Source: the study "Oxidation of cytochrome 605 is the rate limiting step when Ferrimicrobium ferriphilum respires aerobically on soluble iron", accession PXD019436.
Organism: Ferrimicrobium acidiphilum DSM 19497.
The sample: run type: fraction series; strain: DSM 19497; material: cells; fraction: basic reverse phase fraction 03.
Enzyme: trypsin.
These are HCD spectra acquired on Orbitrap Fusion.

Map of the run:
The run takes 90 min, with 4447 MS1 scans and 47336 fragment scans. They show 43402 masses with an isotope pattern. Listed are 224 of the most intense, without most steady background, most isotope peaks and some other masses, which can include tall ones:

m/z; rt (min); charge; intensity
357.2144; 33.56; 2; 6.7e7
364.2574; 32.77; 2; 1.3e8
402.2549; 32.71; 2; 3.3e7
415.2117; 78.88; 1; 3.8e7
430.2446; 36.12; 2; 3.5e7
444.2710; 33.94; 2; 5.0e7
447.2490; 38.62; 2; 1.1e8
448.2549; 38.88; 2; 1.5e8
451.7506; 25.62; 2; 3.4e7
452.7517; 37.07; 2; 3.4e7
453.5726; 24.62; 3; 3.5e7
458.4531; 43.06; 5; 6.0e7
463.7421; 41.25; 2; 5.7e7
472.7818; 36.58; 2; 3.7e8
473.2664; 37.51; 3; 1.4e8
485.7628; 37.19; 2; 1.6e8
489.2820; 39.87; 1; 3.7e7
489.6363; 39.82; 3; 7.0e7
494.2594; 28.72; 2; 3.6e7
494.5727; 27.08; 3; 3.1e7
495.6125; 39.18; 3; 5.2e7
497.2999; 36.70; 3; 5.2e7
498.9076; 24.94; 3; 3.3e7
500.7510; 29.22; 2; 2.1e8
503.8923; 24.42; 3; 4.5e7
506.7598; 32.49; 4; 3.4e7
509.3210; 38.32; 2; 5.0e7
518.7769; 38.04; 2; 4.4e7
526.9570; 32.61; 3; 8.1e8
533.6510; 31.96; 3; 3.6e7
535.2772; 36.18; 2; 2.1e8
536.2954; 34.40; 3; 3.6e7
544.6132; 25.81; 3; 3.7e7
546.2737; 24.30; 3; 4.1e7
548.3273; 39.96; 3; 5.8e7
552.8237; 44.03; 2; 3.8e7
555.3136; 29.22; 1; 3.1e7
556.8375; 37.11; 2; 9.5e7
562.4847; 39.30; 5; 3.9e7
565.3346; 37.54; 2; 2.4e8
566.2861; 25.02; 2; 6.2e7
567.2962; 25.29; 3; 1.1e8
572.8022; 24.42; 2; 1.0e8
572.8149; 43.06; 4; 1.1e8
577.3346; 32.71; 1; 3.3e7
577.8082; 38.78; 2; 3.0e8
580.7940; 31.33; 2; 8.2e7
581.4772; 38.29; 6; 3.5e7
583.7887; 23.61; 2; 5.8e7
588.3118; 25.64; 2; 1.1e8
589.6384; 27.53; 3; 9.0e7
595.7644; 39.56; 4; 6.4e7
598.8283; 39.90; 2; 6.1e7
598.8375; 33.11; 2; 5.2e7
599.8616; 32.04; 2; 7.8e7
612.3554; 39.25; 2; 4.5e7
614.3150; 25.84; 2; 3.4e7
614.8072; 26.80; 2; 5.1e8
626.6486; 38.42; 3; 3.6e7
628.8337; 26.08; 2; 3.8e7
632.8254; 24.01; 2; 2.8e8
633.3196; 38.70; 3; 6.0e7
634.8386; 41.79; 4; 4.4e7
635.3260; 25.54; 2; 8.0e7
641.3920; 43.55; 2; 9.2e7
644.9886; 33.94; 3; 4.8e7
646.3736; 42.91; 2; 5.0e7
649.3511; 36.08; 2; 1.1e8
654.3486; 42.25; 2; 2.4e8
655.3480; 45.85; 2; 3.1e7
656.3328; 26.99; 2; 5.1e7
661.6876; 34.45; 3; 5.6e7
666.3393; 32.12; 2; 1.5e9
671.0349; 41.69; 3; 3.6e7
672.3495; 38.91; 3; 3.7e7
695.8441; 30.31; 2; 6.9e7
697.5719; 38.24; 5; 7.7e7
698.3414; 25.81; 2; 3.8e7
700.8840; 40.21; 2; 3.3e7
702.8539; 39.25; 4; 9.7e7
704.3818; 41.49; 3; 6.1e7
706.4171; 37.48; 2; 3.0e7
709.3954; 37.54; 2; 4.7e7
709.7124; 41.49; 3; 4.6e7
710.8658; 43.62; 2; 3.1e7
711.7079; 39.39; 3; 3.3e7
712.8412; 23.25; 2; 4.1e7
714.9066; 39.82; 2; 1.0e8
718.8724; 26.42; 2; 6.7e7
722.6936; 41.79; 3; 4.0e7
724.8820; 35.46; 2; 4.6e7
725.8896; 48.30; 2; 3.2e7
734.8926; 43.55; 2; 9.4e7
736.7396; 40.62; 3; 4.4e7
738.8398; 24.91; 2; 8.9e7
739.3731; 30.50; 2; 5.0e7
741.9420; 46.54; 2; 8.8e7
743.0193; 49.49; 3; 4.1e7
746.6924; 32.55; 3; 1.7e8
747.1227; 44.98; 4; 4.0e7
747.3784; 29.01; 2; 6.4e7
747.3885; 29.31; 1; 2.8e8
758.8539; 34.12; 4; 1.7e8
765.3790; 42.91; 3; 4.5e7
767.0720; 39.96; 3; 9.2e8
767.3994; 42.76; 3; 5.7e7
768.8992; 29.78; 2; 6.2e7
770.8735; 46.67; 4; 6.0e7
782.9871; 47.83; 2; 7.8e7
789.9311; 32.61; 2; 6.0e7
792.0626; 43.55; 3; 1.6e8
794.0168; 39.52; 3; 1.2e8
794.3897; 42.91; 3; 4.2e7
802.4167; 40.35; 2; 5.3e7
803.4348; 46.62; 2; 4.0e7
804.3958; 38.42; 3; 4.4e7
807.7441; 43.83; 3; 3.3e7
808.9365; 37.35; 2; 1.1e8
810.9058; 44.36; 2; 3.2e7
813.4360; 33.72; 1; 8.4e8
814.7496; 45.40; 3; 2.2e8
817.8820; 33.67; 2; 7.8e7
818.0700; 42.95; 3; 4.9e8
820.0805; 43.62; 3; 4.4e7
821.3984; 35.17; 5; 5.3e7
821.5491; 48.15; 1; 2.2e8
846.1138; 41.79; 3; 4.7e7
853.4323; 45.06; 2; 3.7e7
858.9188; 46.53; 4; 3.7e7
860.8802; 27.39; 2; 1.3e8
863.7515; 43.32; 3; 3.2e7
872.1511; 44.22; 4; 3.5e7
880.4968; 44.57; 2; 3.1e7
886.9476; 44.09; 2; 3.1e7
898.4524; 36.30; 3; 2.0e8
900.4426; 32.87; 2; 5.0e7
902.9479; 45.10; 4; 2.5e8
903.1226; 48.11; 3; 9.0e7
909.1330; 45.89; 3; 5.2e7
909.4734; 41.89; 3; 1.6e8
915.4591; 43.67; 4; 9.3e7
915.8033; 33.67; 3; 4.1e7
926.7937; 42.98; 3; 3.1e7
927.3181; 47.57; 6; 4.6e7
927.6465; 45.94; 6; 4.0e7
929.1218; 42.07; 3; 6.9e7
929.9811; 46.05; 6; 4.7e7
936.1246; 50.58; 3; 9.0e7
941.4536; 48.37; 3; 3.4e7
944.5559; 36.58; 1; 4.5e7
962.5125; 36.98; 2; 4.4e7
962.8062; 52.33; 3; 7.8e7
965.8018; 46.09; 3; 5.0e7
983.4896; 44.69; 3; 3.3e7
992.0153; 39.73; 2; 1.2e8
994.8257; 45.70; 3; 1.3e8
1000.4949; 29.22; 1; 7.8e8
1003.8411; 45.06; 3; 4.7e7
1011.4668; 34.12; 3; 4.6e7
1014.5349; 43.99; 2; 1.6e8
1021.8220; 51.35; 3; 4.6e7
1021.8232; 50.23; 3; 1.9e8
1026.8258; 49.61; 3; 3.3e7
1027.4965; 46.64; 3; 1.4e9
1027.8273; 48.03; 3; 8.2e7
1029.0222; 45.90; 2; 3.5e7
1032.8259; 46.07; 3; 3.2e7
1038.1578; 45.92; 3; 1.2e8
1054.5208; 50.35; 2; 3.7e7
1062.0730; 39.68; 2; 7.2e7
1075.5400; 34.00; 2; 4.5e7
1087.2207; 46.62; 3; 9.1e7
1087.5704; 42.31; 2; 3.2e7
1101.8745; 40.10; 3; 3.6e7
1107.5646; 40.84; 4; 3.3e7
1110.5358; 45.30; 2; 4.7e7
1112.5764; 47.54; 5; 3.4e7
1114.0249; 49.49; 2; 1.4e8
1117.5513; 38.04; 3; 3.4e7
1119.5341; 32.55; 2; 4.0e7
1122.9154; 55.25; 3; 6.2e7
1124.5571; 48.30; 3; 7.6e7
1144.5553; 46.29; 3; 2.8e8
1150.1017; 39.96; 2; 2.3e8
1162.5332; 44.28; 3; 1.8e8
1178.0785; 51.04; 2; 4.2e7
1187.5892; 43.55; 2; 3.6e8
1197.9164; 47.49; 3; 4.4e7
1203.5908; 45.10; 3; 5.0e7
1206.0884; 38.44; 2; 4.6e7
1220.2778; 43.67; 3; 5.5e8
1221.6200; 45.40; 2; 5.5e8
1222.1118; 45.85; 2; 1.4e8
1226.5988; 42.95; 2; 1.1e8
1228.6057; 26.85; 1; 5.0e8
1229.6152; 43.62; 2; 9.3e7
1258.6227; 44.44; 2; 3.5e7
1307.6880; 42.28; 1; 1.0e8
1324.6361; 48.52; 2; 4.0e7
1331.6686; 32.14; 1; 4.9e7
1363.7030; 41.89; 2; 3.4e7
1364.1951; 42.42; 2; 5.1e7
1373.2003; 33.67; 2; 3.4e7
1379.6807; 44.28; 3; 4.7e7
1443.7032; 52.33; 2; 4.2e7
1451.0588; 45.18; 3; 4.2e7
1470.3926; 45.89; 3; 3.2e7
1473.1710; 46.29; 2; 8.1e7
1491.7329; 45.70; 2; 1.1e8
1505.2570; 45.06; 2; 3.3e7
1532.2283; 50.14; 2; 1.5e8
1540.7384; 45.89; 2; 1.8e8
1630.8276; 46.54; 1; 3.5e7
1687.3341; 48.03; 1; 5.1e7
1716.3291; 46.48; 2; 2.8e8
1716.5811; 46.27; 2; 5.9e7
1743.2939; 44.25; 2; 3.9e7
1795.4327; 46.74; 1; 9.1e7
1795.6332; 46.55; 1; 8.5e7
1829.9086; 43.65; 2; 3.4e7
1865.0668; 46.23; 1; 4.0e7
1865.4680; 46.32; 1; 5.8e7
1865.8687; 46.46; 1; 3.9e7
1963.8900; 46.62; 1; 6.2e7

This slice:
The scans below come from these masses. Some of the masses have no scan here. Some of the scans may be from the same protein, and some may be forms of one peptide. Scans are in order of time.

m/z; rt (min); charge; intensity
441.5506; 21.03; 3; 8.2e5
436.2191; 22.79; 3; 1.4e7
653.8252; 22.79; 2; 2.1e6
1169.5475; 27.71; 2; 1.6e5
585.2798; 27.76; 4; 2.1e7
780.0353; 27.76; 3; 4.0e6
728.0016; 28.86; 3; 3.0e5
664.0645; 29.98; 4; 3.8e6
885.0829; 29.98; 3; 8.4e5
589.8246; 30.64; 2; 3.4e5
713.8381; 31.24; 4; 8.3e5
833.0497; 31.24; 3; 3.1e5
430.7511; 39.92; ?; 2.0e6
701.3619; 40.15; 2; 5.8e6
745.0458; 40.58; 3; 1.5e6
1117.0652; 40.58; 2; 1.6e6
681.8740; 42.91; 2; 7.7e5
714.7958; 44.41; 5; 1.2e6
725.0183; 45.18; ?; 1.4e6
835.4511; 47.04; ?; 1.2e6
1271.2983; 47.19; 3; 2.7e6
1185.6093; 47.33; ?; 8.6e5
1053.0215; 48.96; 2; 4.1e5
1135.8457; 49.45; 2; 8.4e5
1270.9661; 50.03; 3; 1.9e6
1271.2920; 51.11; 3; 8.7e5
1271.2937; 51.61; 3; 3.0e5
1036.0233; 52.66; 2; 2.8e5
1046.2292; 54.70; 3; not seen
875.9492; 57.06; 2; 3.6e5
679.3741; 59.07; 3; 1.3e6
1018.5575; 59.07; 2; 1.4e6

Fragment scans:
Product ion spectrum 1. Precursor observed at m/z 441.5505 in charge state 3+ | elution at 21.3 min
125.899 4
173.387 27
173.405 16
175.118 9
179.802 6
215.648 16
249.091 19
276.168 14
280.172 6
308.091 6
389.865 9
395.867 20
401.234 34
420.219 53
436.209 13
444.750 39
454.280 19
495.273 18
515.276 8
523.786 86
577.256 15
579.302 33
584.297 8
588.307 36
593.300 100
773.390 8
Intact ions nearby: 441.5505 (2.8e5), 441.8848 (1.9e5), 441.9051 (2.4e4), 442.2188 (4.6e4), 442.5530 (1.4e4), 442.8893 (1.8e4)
Candidate peptides:
* M(ox)EGTSIEEVRR 99%
Protein: Copper-sensing transcriptional repressor CsoR (csoR, A0A0D8FYY4)
Peak labels: y1 (175.12); y3²⁺ (215.65); a2 (249.09); y4²⁺ (280.17); y6²⁺ (401.23); p-CH4SO³⁺ (420.22); y7²⁺ (444.75); y8²⁺ (495.27); y9-NH3²⁺ (515.28); y9²⁺ (523.79); y10-H2O²⁺ (579.30); y10²⁺ (588.31)

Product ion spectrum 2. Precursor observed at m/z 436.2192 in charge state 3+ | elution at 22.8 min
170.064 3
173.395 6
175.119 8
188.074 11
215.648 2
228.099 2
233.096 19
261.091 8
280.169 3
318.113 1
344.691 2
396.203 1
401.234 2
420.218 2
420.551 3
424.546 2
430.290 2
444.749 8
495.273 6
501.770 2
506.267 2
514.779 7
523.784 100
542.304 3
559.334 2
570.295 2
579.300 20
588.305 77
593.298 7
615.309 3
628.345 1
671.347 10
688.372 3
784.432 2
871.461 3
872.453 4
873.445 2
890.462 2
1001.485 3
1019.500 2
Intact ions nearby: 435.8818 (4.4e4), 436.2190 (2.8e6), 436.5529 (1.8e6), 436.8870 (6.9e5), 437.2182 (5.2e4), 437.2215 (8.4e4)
Against scan 1, the neutral mass is about 15.99 Da lighter. The peaks in common include that scan's y1, y3²⁺, y4²⁺, y6²⁺, y7²⁺, y8²⁺, y9²⁺ and y10²⁺.
Candidate peptides:
* MEGTSIEEVRR 99%
Protein: Copper-sensing transcriptional repressor CsoR (csoR, A0A0D8FYY4)
Peak labels: y1 (175.12); y3²⁺ (215.65); a2 (233.10); b2 (261.09); y4²⁺ (280.17); b3 (318.11); y5²⁺ (344.69); y6²⁺ (401.23); y3 (430.29); y7²⁺ (444.75); y8²⁺ (495.27); y9-H2O²⁺ (514.78); y9²⁺ (523.78); y4-NH3 (542.30); y4 (559.33); y10-H2O²⁺ (579.30); y10²⁺ (588.31); y5-NH3 (671.35); y5 (688.37); y6-NH3 (784.43); y7-NH3 (871.46)

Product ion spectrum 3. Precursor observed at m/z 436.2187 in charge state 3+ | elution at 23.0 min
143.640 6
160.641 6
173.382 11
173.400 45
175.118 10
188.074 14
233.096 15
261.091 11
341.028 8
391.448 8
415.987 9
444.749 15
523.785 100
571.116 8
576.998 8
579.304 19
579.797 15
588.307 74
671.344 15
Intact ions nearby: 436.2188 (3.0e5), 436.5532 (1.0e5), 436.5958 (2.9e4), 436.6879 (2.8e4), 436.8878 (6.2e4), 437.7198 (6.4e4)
The same precursor as scan 2 and at about the same time. Recurring here: that scan's b2, y1, y7²⁺, y9²⁺ and y10²⁺.
Candidate peptides:
* MEGTSIEEVRR 90%
Protein: Copper-sensing transcriptional repressor CsoR (csoR, A0A0D8FYY4)
Peak labels: y1 (175.12); a2 (233.10); b2 (261.09); y7²⁺ (444.75); y9²⁺ (523.79); y10-H2O²⁺ (579.30); y10-NH3²⁺ (579.80); y10²⁺ (588.31); y5-NH3 (671.34)

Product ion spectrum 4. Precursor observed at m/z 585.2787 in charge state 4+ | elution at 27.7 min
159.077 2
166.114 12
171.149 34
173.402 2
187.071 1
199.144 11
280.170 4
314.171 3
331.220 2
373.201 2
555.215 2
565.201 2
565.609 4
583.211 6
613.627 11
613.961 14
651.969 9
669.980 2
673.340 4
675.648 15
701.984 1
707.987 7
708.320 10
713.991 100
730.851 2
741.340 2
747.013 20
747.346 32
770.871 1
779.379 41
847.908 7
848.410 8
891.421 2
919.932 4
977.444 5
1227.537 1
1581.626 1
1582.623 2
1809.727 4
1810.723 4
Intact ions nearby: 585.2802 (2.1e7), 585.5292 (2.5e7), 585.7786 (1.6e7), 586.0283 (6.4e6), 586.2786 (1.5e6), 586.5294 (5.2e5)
Candidate peptides:
* VVDADGSHPDLTQEEADLDRR 99%
Protein: Copper-sensing transcriptional repressor CsoR (csoR, A0A0D8FYY4)
Peak labels: int. DA-CO (159.08); y2²⁺ (166.11); a2 (171.15); int. DA (187.07); b2 (199.14); y4²⁺ (280.17); b3 (314.17); y2 (331.22); y6²⁺ (373.20); y14³⁺ (565.61); y16³⁺ (613.63); y16³⁺+i (613.96); y17³⁺ (651.97); y11²⁺ (673.34); y18³⁺ (675.65); y19³⁺ (713.99); y12²⁺ (730.85); y20³⁺ (747.01); y20³⁺+i (747.35); y13-NH3²⁺ (770.87); y13²⁺ (779.38); y14²⁺ (847.91); y14²⁺+i (848.41); y15²⁺ (891.42); y16²⁺ (919.93); y17²⁺ (977.44)

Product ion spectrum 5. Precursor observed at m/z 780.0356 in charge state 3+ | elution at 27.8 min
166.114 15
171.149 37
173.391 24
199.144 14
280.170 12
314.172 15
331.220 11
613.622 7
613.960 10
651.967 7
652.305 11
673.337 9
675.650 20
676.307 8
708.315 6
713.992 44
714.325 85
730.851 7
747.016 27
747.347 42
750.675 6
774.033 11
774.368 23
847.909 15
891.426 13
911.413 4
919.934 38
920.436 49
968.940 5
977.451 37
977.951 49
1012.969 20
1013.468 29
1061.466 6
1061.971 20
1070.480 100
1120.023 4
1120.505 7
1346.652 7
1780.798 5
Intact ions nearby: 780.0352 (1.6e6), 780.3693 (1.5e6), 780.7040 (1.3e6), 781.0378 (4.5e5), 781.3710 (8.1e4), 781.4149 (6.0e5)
Same neutral mass as scan 4, at another charge and at about the same time. Recurring here: that scan's y12²⁺, y14²⁺, y15²⁺, y16²⁺, y17²⁺, y18³⁺, y19³⁺ and y20³⁺.
Candidate peptides:
* VVDADGSHPDLTQEEADLDRR 99%
Protein: Copper-sensing transcriptional repressor CsoR (csoR, A0A0D8FYY4)
Peak labels: y2²⁺ (166.11); a2 (171.15); b2 (199.14); y4²⁺ (280.17); b3 (314.17); y2 (331.22); y11²⁺ (673.34); y18³⁺ (675.65); y19³⁺ (713.99); y19³⁺+i (714.33); y12²⁺ (730.85); y20³⁺ (747.02); y20³⁺+i (747.35); p-H2O³⁺ (774.03); p-NH3³⁺ (774.37); y14²⁺ (847.91); y15²⁺ (891.43); y16-NH3²⁺ (911.41); y16²⁺ (919.93); y16²⁺+i (920.44); y17-NH3²⁺ (968.94); y17²⁺ (977.45); y17²⁺+i (977.95); y18²⁺ (1012.97); y18²⁺+i (1013.47); y19-H2O²⁺ (1061.47); y19-NH3²⁺ (1061.97); y19²⁺ (1070.48); y20²⁺ (1120.02)

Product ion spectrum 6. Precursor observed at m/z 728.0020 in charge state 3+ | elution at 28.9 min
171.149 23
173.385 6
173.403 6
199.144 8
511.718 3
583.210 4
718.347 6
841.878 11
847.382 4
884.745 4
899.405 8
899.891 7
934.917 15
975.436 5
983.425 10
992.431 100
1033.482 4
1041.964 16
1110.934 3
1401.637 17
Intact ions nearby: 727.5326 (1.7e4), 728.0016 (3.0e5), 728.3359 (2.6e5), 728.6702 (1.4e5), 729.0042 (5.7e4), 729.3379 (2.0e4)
Compared with scan 5, this peptide measures about 156.10 Da lighter. Recurring here: that scan's b2. Moved by the same mass, divided by the ion's charge: scan 5's y16²⁺ to 841.88 (y15²⁺ here), y17²⁺ to 899.41 (y16²⁺ here), y18²⁺ to 934.92 (y17²⁺ here), y19²⁺ to 992.43 (y18²⁺ here), y20²⁺ to 1041.96 (y19²⁺ here).
Candidate peptides:
* VVDADGSHPDLTQEEADLDR 90%
Protein: Copper-sensing transcriptional repressor CsoR (csoR, A0A0D8FYY4)
Peak labels: a2 (171.15); b2 (199.14); y6 (718.35); y15²⁺ (841.88); y7 (847.38); y16²⁺ (899.41); y17²⁺ (934.92); y8 (975.44); y18-H2O²⁺ (983.43); y18²⁺ (992.43); y19²⁺ (1041.96); y12 (1401.64)

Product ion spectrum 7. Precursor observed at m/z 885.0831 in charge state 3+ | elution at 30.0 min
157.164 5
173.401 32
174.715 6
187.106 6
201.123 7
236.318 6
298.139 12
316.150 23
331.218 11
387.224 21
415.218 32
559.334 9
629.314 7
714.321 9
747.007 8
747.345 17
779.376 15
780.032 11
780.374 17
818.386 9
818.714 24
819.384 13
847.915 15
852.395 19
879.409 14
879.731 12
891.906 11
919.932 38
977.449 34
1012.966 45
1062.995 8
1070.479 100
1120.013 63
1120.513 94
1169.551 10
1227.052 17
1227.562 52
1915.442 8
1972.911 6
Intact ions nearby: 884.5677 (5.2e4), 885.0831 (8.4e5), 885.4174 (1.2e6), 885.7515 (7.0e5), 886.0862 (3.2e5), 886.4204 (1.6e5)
Relative to scan 4, the neutral mass is about 315.14 Da heavier. The peaks in common include scan 4's y2, y13²⁺, y14²⁺, y16²⁺ and y17²⁺. Moved by the same mass: scan 4's b3 to 629.31 (b6 here).
Candidate peptides:
* VTDVVDADGSHPDLTQEEADLDRR 90%
Protein: Copper-sensing transcriptional repressor CsoR (csoR, A0A0D8FYY4)
Peak labels: b2 (201.12); b3-H2O (298.14); b3 (316.15); y2 (331.22); a4 (387.22); b4 (415.22); y4 (559.33); b6 (629.31); y13²⁺ (779.38); y21³⁺ (780.03); y21³⁺+i (780.37); y14²⁺ (847.92); p-NH3³⁺ (879.41); y16²⁺ (919.93); y17²⁺ (977.45); y18²⁺ (1012.97); y19²⁺ (1070.48); y20²⁺ (1120.01); y20²⁺+i (1120.51); y21²⁺ (1169.55); y22²⁺ (1227.05)

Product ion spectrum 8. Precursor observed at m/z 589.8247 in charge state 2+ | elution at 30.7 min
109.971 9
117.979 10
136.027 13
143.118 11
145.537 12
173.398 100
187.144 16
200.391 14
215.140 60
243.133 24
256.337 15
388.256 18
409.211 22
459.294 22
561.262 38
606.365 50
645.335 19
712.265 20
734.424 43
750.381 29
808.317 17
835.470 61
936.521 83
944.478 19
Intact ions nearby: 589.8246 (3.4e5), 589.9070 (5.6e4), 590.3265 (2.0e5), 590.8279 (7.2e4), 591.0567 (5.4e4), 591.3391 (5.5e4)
Candidate peptides:
* ELTTQFAAVAK 99%
Protein: Copper-sensing transcriptional repressor CsoR (csoR, A0A0D8FYY4)
Peak labels: a2 (215.14); b2 (243.13); y4 (388.26); y5 (459.29); y6 (606.37); y7 (734.42); y8 (835.47); y9 (936.52); b9-NH3 (944.48)

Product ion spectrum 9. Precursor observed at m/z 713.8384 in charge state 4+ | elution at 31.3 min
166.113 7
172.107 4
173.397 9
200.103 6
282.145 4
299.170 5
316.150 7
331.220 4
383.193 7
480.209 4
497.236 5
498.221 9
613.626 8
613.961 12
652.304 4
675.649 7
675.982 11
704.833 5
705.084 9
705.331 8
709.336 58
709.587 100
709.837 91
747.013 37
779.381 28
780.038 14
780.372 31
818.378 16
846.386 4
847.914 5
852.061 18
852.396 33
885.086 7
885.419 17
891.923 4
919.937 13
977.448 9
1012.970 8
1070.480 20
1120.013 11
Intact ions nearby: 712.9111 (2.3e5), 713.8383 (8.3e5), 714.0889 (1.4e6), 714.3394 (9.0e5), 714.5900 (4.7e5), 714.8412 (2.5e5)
Against scan 7, the neutral mass is about 199.10 Da heavier. Recurring here: scan 7's y13²⁺, y14²⁺, y16²⁺, y17²⁺, y18²⁺, y19²⁺, y20²⁺ and y21³⁺.
Candidate peptides:
* QAVTDVVDADGSHPDLTQEEADLDRR 90%
Protein: Copper-sensing transcriptional repressor CsoR (csoR, A0A0D8FYY4)
Peak labels: y2²⁺ (166.11); a2 (172.11); b2 (200.10); b3-NH3 (282.15); b3 (299.17); int. VTD (316.15); y2 (331.22); b4-NH3 (383.19); b5-H2O (497.24); b5-NH3 (498.22); y16³⁺ (613.63); y16³⁺+i (613.96); y18³⁺ (675.65); y18³⁺+i (675.98); p-H2O⁴⁺ (709.34); p-NH3⁴⁺ (709.59); p-NH3⁴⁺+i (709.84); y20³⁺ (747.01); y13²⁺ (779.38); y21³⁺ (780.04); y21³⁺+i (780.37); y22³⁺ (818.38); y14²⁺ (847.91); y23³⁺ (852.06); b17-H2O²⁺ (852.40); y24³⁺ (885.09); y24³⁺+i (885.42); y16²⁺ (919.94); y17²⁺ (977.45); y18²⁺ (1012.97); y19²⁺ (1070.48); y20²⁺ (1120.01)

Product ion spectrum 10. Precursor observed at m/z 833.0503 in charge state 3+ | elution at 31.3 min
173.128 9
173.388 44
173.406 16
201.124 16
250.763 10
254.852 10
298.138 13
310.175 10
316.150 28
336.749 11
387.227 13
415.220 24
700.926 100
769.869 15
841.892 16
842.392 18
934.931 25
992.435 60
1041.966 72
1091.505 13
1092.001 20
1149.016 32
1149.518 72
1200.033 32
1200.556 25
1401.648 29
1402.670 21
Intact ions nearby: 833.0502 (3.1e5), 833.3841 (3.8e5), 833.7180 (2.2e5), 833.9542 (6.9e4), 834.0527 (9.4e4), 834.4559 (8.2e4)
Compared with scan 7, this peptide measures about 156.10 Da lighter. Shared peaks include scan 7's b2, b3 and b4. Shifted by that mass, divided by the ion's charge: that scan's y14²⁺ to 769.87 (y13²⁺ here), y16²⁺ to 841.89 (y15²⁺ here), y18²⁺ to 934.93 (y17²⁺ here), y19²⁺ to 992.44 (y18²⁺ here), y20²⁺ to 1041.97 (y19²⁺ here).
Candidate peptides:
* VTDVVDADGSHPDLTQEEADLDR 90%
Protein: Copper-sensing transcriptional repressor CsoR (csoR, A0A0D8FYY4)
Peak labels: a2 (173.13); b2 (201.12); b3-H2O (298.14); b3 (316.15); a4 (387.23); b4 (415.22); y13²⁺ (769.87); y15²⁺ (841.89); y15²⁺+i (842.39); y17²⁺ (934.93); y18²⁺ (992.44); y19²⁺ (1041.97); y20²⁺ (1091.51); y20²⁺+i (1092.00); y21²⁺ (1149.02); y21²⁺+i (1149.52); y12 (1401.65)

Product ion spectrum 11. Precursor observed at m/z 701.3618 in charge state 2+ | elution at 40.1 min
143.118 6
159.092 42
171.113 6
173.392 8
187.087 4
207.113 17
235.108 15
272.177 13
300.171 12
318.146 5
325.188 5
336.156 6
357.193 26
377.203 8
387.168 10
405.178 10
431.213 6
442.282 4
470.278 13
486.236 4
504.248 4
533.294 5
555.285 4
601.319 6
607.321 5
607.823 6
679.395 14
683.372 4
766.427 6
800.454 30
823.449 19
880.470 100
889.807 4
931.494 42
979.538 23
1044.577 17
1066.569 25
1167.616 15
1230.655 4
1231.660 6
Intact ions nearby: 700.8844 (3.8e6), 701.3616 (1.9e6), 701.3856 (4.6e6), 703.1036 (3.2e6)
Candidate peptides:
* SFTSVGGSPFFIR 99%
Protein: Glutamate-1-semialdehyde 2,1-aminomutase (hemL, A0A0D8FXG7)
Peak labels: a2 (207.11); b2 (235.11); b3-H2O (318.15); b3 (336.16); b4-H2O (405.18); b5-H2O (504.25); y5 (679.40); y6 (766.43); y7 (823.45); y8 (880.47); y9 (979.54); y10 (1066.57); y11 (1167.62)
Likely co-fragmented peptide: AVWLMVPAGVTEK, 2+, precursor 700.88. Ions: b2 (171.11); b3 (357.19); y3 (377.20); b4 (470.28); y5 (533.29); b5 (601.32); y8 (800.45); y9 (931.49); y10 (1044.58); y11 (1230.66)

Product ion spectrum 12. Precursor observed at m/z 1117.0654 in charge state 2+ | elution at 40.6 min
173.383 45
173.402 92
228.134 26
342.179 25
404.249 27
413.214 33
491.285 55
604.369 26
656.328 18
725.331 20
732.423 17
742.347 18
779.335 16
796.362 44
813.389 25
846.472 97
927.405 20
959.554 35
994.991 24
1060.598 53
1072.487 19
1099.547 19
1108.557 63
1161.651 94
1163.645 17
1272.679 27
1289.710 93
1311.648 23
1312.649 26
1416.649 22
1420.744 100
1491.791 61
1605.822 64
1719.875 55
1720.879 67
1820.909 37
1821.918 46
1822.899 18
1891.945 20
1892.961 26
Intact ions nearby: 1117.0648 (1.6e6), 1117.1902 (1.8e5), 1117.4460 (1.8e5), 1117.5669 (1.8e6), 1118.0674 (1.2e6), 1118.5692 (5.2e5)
Candidate peptides:
* NLNATNNAMQTTINQLSSGLK 99%
Protein: Flagellin (hag, A0A0D8FYD3)
Peak labels: b2 (228.13); b3 (342.18); y4 (404.25); b4 (413.21); y5 (491.29); y6 (604.37); b7-NH3 (725.33); y7 (732.42); b7 (742.35); b8-NH3 (796.36); b8 (813.39); y8 (846.47); b9-NH3 (927.41); y9 (959.55); y19-NH3²⁺ (994.99); y10 (1060.60); b10 (1072.49); p-NH3²⁺ (1108.56); y11 (1161.65); y12-NH3 (1272.68); y12 (1289.71); y13 (1420.74); y14 (1491.79); y15 (1605.82); y16 (1719.88); y16+i (1720.88); y17 (1820.91); y17+i (1821.92); y18 (1891.95); y18+i (1892.96)

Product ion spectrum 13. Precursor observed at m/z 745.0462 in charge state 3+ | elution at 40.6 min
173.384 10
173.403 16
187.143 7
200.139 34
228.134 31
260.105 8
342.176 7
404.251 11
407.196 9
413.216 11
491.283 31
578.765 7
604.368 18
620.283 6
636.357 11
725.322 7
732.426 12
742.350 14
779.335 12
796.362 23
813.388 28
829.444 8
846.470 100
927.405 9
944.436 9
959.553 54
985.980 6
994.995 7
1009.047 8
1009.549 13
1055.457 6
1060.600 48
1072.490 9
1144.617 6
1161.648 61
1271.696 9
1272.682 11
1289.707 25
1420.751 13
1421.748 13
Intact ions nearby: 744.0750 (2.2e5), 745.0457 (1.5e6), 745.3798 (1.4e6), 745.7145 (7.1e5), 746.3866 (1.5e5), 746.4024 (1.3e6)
Same neutral mass as scan 12, at another charge and at about the same time. Recurring here: that scan's y6, y7, y8, y9, y10, y11, y12 and y13.
Candidate peptides:
* NLNATNNAMQTTINQLSSGLK 99%
Protein: Flagellin (hag, A0A0D8FYD3)
Peak labels: a2 (200.14); b2 (228.13); int. MQ (260.11); b3 (342.18); y4 (404.25); b4 (413.22); y5 (491.28); y6 (604.37); y12-H2O²⁺ (636.36); b7-NH3 (725.32); y7 (732.43); b7 (742.35); b8-NH3 (796.36); b8 (813.39); y8-NH3 (829.44); y8 (846.47); b9-NH3 (927.41); b9 (944.44); y9 (959.55); y19-NH3²⁺ (995.00); b10-NH3 (1055.46); y10 (1060.60); b10 (1072.49); y11-NH3 (1144.62); y11 (1161.65); y12-H2O (1271.70); y12-NH3 (1272.68); y12 (1289.71); y13 (1420.75); y13+i (1421.75)

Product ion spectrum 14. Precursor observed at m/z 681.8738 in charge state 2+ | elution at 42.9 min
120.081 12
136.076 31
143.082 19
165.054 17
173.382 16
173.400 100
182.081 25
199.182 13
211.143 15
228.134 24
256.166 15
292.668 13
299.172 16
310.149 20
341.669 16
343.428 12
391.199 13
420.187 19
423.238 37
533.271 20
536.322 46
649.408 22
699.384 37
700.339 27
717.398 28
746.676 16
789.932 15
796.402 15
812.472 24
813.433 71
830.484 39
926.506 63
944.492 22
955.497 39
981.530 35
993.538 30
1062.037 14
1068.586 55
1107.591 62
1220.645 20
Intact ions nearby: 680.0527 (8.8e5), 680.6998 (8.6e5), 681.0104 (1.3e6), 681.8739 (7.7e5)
Candidate peptides:
* AAINYLTAHLIY 99%
Protein: Copper-sensing transcriptional repressor CsoR (csoR, A0A0D8FYY4)
Peak labels: immonium Y (136.08); b2 (143.08); y1 (182.08); b3 (256.17); int. AIN (299.17); int. TAH (310.15); int. INY (391.20); int. LTAH (423.24); b5 (533.27); y6-H2O (699.38); y6 (717.40); y7-H2O (812.47); y7 (830.48); b9 (955.50); y8 (993.54); b10 (1068.59); y9 (1107.59); y10 (1220.65)

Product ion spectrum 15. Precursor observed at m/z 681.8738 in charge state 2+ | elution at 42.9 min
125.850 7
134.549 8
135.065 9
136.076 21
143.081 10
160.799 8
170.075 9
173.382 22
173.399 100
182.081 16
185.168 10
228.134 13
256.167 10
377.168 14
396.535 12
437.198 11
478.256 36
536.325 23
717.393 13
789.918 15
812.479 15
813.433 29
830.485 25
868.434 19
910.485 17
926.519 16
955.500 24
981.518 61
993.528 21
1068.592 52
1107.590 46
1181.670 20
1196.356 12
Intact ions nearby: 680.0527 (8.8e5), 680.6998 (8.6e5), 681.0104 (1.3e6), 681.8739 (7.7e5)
Same precursor as scan 14 and at about the same time. Shared peaks include that scan's b3, b9, b10, y1, y6, y7, y8 and y9.
Candidate peptides:
* AAINYLTAHLIY 99%
Protein: Copper-sensing transcriptional repressor CsoR (csoR, A0A0D8FYY4)
Peak labels: immonium Y (136.08); b2 (143.08); y1 (182.08); int. IN (228.13); b3 (256.17); b9²⁺ (478.26); y6 (717.39); y7-H2O (812.48); y7 (830.49); b9 (955.50); y8 (993.53); b10 (1068.59); y9 (1107.59); b11 (1181.67)

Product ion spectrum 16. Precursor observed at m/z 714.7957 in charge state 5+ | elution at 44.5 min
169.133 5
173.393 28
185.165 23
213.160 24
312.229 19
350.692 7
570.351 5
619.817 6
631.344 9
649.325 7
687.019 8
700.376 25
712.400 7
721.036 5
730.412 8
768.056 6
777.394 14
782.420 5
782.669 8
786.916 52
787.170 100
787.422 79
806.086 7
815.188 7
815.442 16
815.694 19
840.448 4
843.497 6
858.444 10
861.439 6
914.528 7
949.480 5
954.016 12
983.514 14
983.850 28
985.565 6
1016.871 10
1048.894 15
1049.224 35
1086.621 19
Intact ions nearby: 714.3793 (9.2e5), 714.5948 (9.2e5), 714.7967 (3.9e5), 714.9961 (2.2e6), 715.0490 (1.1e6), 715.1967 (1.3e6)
Candidate peptides:
* VLVIPVGSVEQHGPHLPIGTDSHITAALVDELVR with an M+1 precursor 90%
Protein: Creatinine amidohydrolase (FEAC_21190, A0A0D8FV55)
Peak labels: a2 (185.17); b2 (213.16); b3 (312.23); y5 (631.34); y13²⁺ (712.40); y6 (730.41); y7 (843.50); y8 (914.53); y18²⁺ (954.02); y28³⁺ (983.51); y28³⁺+i (983.85); y9 (985.57); y30³⁺ (1048.89); y30³⁺+i (1049.22); y10 (1086.62)

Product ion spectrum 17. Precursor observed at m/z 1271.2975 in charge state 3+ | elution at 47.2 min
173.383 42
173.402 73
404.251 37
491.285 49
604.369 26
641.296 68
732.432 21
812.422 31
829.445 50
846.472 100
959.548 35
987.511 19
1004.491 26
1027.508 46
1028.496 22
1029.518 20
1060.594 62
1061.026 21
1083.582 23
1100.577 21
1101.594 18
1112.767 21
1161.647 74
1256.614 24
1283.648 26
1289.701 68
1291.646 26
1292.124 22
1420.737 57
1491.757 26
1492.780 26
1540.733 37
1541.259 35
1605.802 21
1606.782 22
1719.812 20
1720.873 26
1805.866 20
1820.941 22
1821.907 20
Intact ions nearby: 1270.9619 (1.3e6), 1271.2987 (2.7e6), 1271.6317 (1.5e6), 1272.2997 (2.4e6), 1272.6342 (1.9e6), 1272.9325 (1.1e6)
Candidate peptides:
* SLSVNTNISAIEAYNNLN(deam)ATN(deam)NAMQTTINQLSSGLK 30%
* SLSVNTNISAIEAYNNLN(deam)ATNN(deam)AMQTTINQLSSGLK 15%
* SLSVNTNISAIEAYN(deam)NLNATN(deam)NAMQTTINQLSSGLK 15%
* SLSVNTNISAIEAYNN(deam)LNATN(deam)NAMQTTINQLSSGLK 10%
* anything else 30%
The peaks do not settle the modification site.
Protein: Flagellin (hag, A0A0D8FYD3), if the peptide is right
Peak labels under the best match: y4 (404.25); y5 (491.29); y6 (604.37); y7 (732.43); b8-NH3 (812.42); b8 (829.45); y8 (846.47); y9 (959.55); b10 (987.51); y19²⁺ (1004.49); y10 (1060.59); y20²⁺ (1061.03); b11-NH3 (1083.58); b11 (1100.58); y11 (1161.65); y23²⁺ (1256.61); b13-NH3 (1283.65); y12 (1289.70); y24²⁺ (1292.12); y13 (1420.74); y14 (1491.76); y15 (1605.80); y16 (1720.87); y17 (1821.91)

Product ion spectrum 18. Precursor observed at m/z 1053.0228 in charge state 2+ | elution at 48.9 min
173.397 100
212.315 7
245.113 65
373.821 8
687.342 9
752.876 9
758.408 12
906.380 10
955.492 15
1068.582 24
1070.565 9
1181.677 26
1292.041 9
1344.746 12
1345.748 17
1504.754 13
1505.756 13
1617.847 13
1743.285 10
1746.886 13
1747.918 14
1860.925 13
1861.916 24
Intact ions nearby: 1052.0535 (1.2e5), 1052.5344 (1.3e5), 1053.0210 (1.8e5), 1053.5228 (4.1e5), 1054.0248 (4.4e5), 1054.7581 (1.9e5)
Against scan 15, the neutral mass is about 742.30 Da heavier. Shared peaks include scan 15's b9, b10 and b11.
Candidate peptides:
* AAINYLTAHLIYC(cam)IENPE 90%
Protein: Copper-sensing transcriptional repressor CsoR (csoR, A0A0D8FYY4)
Peak labels: y2 (245.11); b13²⁺ (752.88); y7-H2O (906.38); b9 (955.49); b10 (1068.58); b11 (1181.68); b12 (1344.75); b12+i (1345.75); b13 (1504.75); b13+i (1505.76); b14 (1617.85); b15 (1746.89); b16 (1860.93); b16+i (1861.92)

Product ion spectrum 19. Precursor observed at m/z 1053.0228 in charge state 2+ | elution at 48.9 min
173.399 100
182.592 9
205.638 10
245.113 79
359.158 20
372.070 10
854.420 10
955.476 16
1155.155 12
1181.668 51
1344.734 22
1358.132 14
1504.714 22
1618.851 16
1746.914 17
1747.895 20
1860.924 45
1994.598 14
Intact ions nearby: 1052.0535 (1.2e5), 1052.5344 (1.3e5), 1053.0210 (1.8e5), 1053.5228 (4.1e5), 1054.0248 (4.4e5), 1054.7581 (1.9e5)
Same precursor as scan 18 and at about the same time. Shared peaks include that scan's b11, b12, b15, b16 and y2.
Candidate peptides:
* AAINYLTAHLIYC(cam)IENPE 60%
* anything else 40%
Protein: Copper-sensing transcriptional repressor CsoR (csoR, A0A0D8FYY4), if the peptide is right
Peak labels: y2 (245.11); y3 (359.16); b11 (1181.67); b12 (1344.73); b15 (1746.91); b16 (1860.92)

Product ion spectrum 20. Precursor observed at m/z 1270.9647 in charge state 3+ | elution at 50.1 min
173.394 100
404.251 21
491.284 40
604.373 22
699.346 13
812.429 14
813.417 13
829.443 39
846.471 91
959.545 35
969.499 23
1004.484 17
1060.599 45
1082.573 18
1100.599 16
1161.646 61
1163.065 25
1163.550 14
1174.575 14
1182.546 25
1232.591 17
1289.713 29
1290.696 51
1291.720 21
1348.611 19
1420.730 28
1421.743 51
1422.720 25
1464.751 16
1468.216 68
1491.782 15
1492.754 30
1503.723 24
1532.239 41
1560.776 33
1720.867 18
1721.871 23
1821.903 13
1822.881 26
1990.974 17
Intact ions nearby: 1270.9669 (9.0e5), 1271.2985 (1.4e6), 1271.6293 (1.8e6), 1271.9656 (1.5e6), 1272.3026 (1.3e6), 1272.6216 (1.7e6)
Against scan 13, the neutral mass is about 1577.76 Da heavier. Recurring here: scan 13's y4, y5, y6, y8, y9, y10 and y11.
Candidate peptides:
* SLSVNTNISAIEAYNNLNATNNAMQ(deam)TTINQLSSGLK 55%
* SLSVNTNISAIEAYNNLNATN(deam)NAMQTTINQLSSGLK 20%
* SLSVNTNISAIEAYNNLNATNN(deam)AMQTTINQLSSGLK 15%
The peaks do not settle the modification site.
Protein: Flagellin (hag, A0A0D8FYD3)
Peak labels under the best match: y4 (404.25); y5 (491.28); y6 (604.37); b8-NH3 (812.43); b8 (829.44); y8 (846.47); y9 (959.55); b10-H2O (969.50); y10 (1060.60); b11-H2O (1082.57); b11 (1100.60); y11 (1161.65); y22²⁺ (1174.58); y12 (1290.70); y13 (1421.74); y14 (1492.75); b15-NH3 (1560.78); y16 (1720.87); y16+i (1721.87); y17 (1821.90)

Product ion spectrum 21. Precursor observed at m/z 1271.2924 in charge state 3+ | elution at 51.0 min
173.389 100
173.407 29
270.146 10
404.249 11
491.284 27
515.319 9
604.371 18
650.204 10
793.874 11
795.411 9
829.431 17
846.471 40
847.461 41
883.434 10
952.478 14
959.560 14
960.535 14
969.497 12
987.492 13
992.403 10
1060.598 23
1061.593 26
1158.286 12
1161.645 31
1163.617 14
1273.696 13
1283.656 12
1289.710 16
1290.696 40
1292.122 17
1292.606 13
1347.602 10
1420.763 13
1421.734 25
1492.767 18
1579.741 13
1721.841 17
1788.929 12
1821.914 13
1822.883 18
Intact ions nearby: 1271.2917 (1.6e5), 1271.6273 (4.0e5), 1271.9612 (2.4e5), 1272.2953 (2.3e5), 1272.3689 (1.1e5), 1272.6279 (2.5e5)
Candidate peptides:
* SLSVNTNISAIEAYNNLNATN(deam)NAMQ(deam)TTINQLSSGLK 40%
* SLSVNTNISAIEAYNNLNATNN(deam)AMQ(deam)TTINQLSSGLK 35%
* anything else 25%
The peaks do not settle the modification site.
Protein: Flagellin (hag, A0A0D8FYD3), if the peptide is right
Peak labels under the best match: b3-H2O (270.15); y4 (404.25); y5 (491.28); y6 (604.37); b8 (829.43); y8 (846.47); y9 (959.56); b10-H2O (969.50); y10 (1060.60); y10+i (1061.59); y11 (1161.65); b13-NH3 (1283.66); y12 (1290.70); y24²⁺ (1292.12); y13 (1421.73); y14 (1492.77); y16 (1721.84); y17 (1822.88)

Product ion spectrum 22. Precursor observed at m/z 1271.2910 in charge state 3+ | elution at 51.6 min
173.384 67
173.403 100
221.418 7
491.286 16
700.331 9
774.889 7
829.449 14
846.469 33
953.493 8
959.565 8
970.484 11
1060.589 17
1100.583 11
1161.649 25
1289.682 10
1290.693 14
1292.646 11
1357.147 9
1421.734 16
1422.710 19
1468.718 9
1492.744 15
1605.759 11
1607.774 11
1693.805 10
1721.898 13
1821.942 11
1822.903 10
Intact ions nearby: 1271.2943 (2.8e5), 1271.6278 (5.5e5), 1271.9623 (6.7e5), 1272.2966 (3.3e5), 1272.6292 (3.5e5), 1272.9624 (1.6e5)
Candidate peptides:
* SLSVNTNISAIEAYNNLNATN(deam)NAMQ(deam)TTINQLSSGLK 20%
* SLSVNTNISAIEAYNNLNATNN(deam)AMQ(deam)TTINQLSSGLK 20%
* SLSVNTNISAIEAYN(deam)NLNATNNAMQ(deam)TTINQLSSGLK 15%
* SLSVNTNISAIEAYNNLN(deam)ATNNAMQ(deam)TTINQLSSGLK 10%
* anything else 35%
The peaks do not settle the modification site.
Protein: Flagellin (hag, A0A0D8FYD3), if the peptide is right
Peak labels under the best match: y5 (491.29); b8 (829.45); y8 (846.47); y9 (959.57); b10-NH3 (970.48); y10 (1060.59); b11 (1100.58); y11 (1161.65); y12 (1290.69); y13 (1421.73); y14 (1492.74); y30²⁺ (1605.76); y17 (1822.90)

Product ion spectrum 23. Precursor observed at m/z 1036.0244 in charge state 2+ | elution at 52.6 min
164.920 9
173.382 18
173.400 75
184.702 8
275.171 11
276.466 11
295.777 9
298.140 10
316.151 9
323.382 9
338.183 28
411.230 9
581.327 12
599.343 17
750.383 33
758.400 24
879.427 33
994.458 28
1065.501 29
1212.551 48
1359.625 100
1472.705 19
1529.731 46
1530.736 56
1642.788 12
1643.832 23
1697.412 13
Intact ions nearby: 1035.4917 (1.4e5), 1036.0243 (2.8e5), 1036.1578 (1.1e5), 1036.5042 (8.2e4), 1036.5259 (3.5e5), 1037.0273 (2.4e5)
Candidate peptides:
* VESLLGIFFADEPVTN(deam)YR 95%
Protein: Glutamate-1-semialdehyde 2,1-aminomutase (hemL, A0A0D8FXG7)
Peak labels: b3-H2O (298.14); b3 (316.15); y2 (338.18); b4-H2O (411.23); b6-H2O (581.33); b6 (599.34); y6 (750.38); y7 (879.43); y8 (994.46); y9 (1065.50); y10 (1212.55); y11 (1359.63); y12 (1472.71); y13 (1529.73); y13+i (1530.74); y14 (1642.79)

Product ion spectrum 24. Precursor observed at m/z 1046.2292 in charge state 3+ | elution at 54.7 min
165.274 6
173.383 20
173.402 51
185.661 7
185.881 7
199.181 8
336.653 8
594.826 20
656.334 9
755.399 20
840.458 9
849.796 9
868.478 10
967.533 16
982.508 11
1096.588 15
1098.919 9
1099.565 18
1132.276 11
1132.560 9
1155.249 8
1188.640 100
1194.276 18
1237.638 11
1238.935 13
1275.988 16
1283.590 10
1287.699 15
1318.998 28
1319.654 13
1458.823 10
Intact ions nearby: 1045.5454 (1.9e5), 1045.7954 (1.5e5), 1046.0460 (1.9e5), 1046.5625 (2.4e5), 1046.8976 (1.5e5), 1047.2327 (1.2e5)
Candidate peptides:
* IGEDVAAVIVEPVAANMGLVPASAGFLQELR 60%
* anything else 40%
Protein: Glutamate-1-semialdehyde 2,1-aminomutase (hemL, A0A0D8FXG7), if the peptide is right
Peak labels: y11²⁺ (594.83); b7 (656.33); b8 (755.40); b9 (868.48); b10 (967.53); b11 (1096.59); y11 (1188.64); y12 (1287.70)

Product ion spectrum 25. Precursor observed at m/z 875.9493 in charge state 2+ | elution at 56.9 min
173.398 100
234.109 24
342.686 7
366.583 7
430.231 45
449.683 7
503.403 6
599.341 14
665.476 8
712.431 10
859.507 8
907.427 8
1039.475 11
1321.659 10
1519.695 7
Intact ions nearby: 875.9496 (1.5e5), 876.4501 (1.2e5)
Compared with scan 23, this peptide measures about 320.15 Da lighter. Recurring here: that scan's b6. Moved by the same mass: scan 23's y6 to 430.23 (y4 here), y11 to 1039.48 (y9 here).
Candidate peptides:
* VESLLGIFFADEPVTN 90%
Protein: Glutamate-1-semialdehyde 2,1-aminomutase (hemL, A0A0D8FXG7)
Peak labels: y2 (234.11); y4 (430.23); b6 (599.34); b7 (712.43); y9 (1039.48); b12 (1321.66)

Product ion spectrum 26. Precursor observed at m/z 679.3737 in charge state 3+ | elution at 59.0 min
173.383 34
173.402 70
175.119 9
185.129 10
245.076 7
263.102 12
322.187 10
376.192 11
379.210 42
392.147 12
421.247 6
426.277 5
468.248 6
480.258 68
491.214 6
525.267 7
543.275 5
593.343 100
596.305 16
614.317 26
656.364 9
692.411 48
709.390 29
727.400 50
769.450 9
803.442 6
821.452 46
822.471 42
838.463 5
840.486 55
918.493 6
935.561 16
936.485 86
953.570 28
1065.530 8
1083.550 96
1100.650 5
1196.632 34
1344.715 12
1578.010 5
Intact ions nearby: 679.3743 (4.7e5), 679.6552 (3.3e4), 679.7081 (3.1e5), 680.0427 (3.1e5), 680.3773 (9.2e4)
Candidate peptides:
* LATEAGALLIFDEVITGFR 99%
Protein: Glutamate-1-semialdehyde 2,1-aminomutase (hemL, A0A0D8FXG7)
Peak labels: y1 (175.12); b2 (185.13); int. DE (245.08); int. FD (263.10); y2 (322.19); y3 (379.21); int. FDE (392.15); b5-H2O (468.25); y4 (480.26); int. FDEV (491.21); b6-H2O (525.27); b6 (543.28); y5 (593.34); b7-H2O (596.31); b7 (614.32); y6 (692.41); b8-H2O (709.39); b8 (727.40); y7-H2O (803.44); y7 (821.45); b9-H2O (822.47); b9 (840.49); b10-H2O (935.56); y8 (936.49); b10 (953.57); y9-H2O (1065.53); y9 (1083.55); y10 (1196.63); b13 (1344.72)

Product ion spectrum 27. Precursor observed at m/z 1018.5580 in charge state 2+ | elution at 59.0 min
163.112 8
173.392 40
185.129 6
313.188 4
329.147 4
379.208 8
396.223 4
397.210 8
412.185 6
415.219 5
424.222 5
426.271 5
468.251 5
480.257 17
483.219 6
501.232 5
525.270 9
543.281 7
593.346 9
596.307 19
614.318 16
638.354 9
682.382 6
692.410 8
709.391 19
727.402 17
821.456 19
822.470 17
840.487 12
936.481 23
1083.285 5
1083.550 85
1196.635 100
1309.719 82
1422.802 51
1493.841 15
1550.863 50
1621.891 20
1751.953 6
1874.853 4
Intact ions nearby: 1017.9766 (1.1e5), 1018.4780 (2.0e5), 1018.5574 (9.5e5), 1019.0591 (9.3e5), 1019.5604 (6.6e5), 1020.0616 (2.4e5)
The same neutral mass as scan 26, in a different charge state and at about the same time. Recurring here: scan 26's y3, y4, y5, y6, y7, y8, y9 and y10.
Candidate peptides:
* LATEAGALLIFDEVITGFR 99%
Protein: Glutamate-1-semialdehyde 2,1-aminomutase (hemL, A0A0D8FXG7)
Peak labels: b2 (185.13); int. AGAL (313.19); int. EAGA (329.15); y3 (379.21); b4-H2O (397.21); b4 (415.22); b5-H2O (468.25); y4 (480.26); b6-H2O (525.27); b6 (543.28); y5 (593.35); b7-H2O (596.31); b7 (614.32); y6 (692.41); b8-H2O (709.39); b8 (727.40); y7 (821.46); b9-H2O (822.47); b9 (840.49); y8 (936.48); y9 (1083.55); y10 (1196.64); y11 (1309.72); y12 (1422.80); y13 (1493.84); y14 (1550.86); y15 (1621.89)

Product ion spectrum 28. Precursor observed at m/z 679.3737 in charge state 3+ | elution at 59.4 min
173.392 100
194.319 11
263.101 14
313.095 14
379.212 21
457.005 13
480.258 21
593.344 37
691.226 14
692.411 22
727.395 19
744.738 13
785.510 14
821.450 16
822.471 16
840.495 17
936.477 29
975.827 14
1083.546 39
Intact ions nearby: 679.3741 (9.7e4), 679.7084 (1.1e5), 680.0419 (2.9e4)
Same precursor as scan 26 and at about the same time. Shared peaks include that scan's b9, y3, y4, y5, y6, y7, y8 and y9.
Candidate peptides:
* LATEAGALLIFDEVITGFR 99%
Protein: Glutamate-1-semialdehyde 2,1-aminomutase (hemL, A0A0D8FXG7)
Peak labels: int. FD (263.10); y3 (379.21); y4 (480.26); y5 (593.34); y6 (692.41); b8 (727.40); y7 (821.45); b9-H2O (822.47); b9 (840.50); y8 (936.48); y9 (1083.55)

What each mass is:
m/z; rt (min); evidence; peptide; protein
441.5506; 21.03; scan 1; M(ox)EGTSIEEVRR; csoR
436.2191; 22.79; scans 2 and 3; MEGTSIEEVRR; csoR
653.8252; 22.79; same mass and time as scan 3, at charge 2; MEGTSIEEVRR; csoR
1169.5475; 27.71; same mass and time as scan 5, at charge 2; VVDADGSHPDLTQEEADLDRR; csoR
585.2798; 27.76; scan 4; VVDADGSHPDLTQEEADLDRR; csoR
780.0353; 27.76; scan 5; VVDADGSHPDLTQEEADLDRR; csoR
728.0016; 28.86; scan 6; VVDADGSHPDLTQEEADLDR; csoR
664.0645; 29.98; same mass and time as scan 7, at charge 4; VTDVVDADGSHPDLTQEEADLDRR; csoR
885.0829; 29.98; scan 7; VTDVVDADGSHPDLTQEEADLDRR; csoR
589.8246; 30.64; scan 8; ELTTQFAAVAK; csoR
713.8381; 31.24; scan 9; QAVTDVVDADGSHPDLTQEEADLDRR; csoR
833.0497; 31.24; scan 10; VTDVVDADGSHPDLTQEEADLDR; csoR
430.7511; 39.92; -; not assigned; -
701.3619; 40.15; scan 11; SFTSVGGSPFFIR; hemL
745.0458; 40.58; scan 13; NLNATNNAMQTTINQLSSGLK; hag
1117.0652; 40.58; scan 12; NLNATNNAMQTTINQLSSGLK; hag
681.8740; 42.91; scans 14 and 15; AAINYLTAHLIY; csoR
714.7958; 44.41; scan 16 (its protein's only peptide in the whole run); VLVIPVGSVEQHGPHLPIGTDSHITAALVDELVR with an M+1 precursor; Creatinine amidohydrolase (A0A0D8FV55) (rests on one peptide)
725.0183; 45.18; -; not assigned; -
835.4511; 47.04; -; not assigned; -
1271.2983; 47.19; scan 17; SLSVNTNISAIEAYNNLN(deam)ATN(deam)NAMQTTINQLSSGLK (only a guess); hag, if the peptide is right
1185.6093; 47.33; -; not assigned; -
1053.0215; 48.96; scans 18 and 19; AAINYLTAHLIYC(cam)IENPE; csoR
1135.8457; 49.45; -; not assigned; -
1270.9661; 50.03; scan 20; SLSVNTNISAIEAYNNLNATNNAMQ(deam)TTINQLSSGLK (site uncertain); hag
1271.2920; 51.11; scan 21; SLSVNTNISAIEAYNNLNATN(deam)NAMQ(deam)TTINQLSSGLK (only a guess); hag, if the peptide is right
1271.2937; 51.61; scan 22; SLSVNTNISAIEAYNNLNATN(deam)NAMQ(deam)TTINQLSSGLK (only a guess); hag, if the peptide is right
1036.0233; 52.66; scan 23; VESLLGIFFADEPVTN(deam)YR; hemL
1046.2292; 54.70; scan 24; IGEDVAAVIVEPVAANMGLVPASAGFLQELR (uncertain); hemL, if the peptide is right
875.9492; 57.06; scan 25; VESLLGIFFADEPVTN; hemL
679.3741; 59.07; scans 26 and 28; LATEAGALLIFDEVITGFR; hemL
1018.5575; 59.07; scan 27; LATEAGALLIFDEVITGFR; hemL

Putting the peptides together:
- Scans 1, 2, 3, 4, 5, 6, 7, 8, 9, 10, 14, 15 and 18: 9 peptides of Copper-sensing transcriptional repressor CsoR (csoR, A0A0D8FYY4). These scans cover residues 10-35, 58-68, 73-90 and 94-104 of its 110 residues. Scan 19 may belong here too.
- Scans 11, 23, 25, 26, 27 and 28: 4 peptides of Glutamate-1-semialdehyde 2,1-aminomutase (hemL, A0A0D8FXG7). These scans cover residues 32-44, 226-244 and 350-367 of its 433 residues. Scan 24 may belong here too.
- Scans 12, 13 and 20: 2 peptides of Flagellin (hag, A0A0D8FYD3). These scans cover residues 2-37 of its 277 residues. Scans 17, 21 and 22 may belong here too.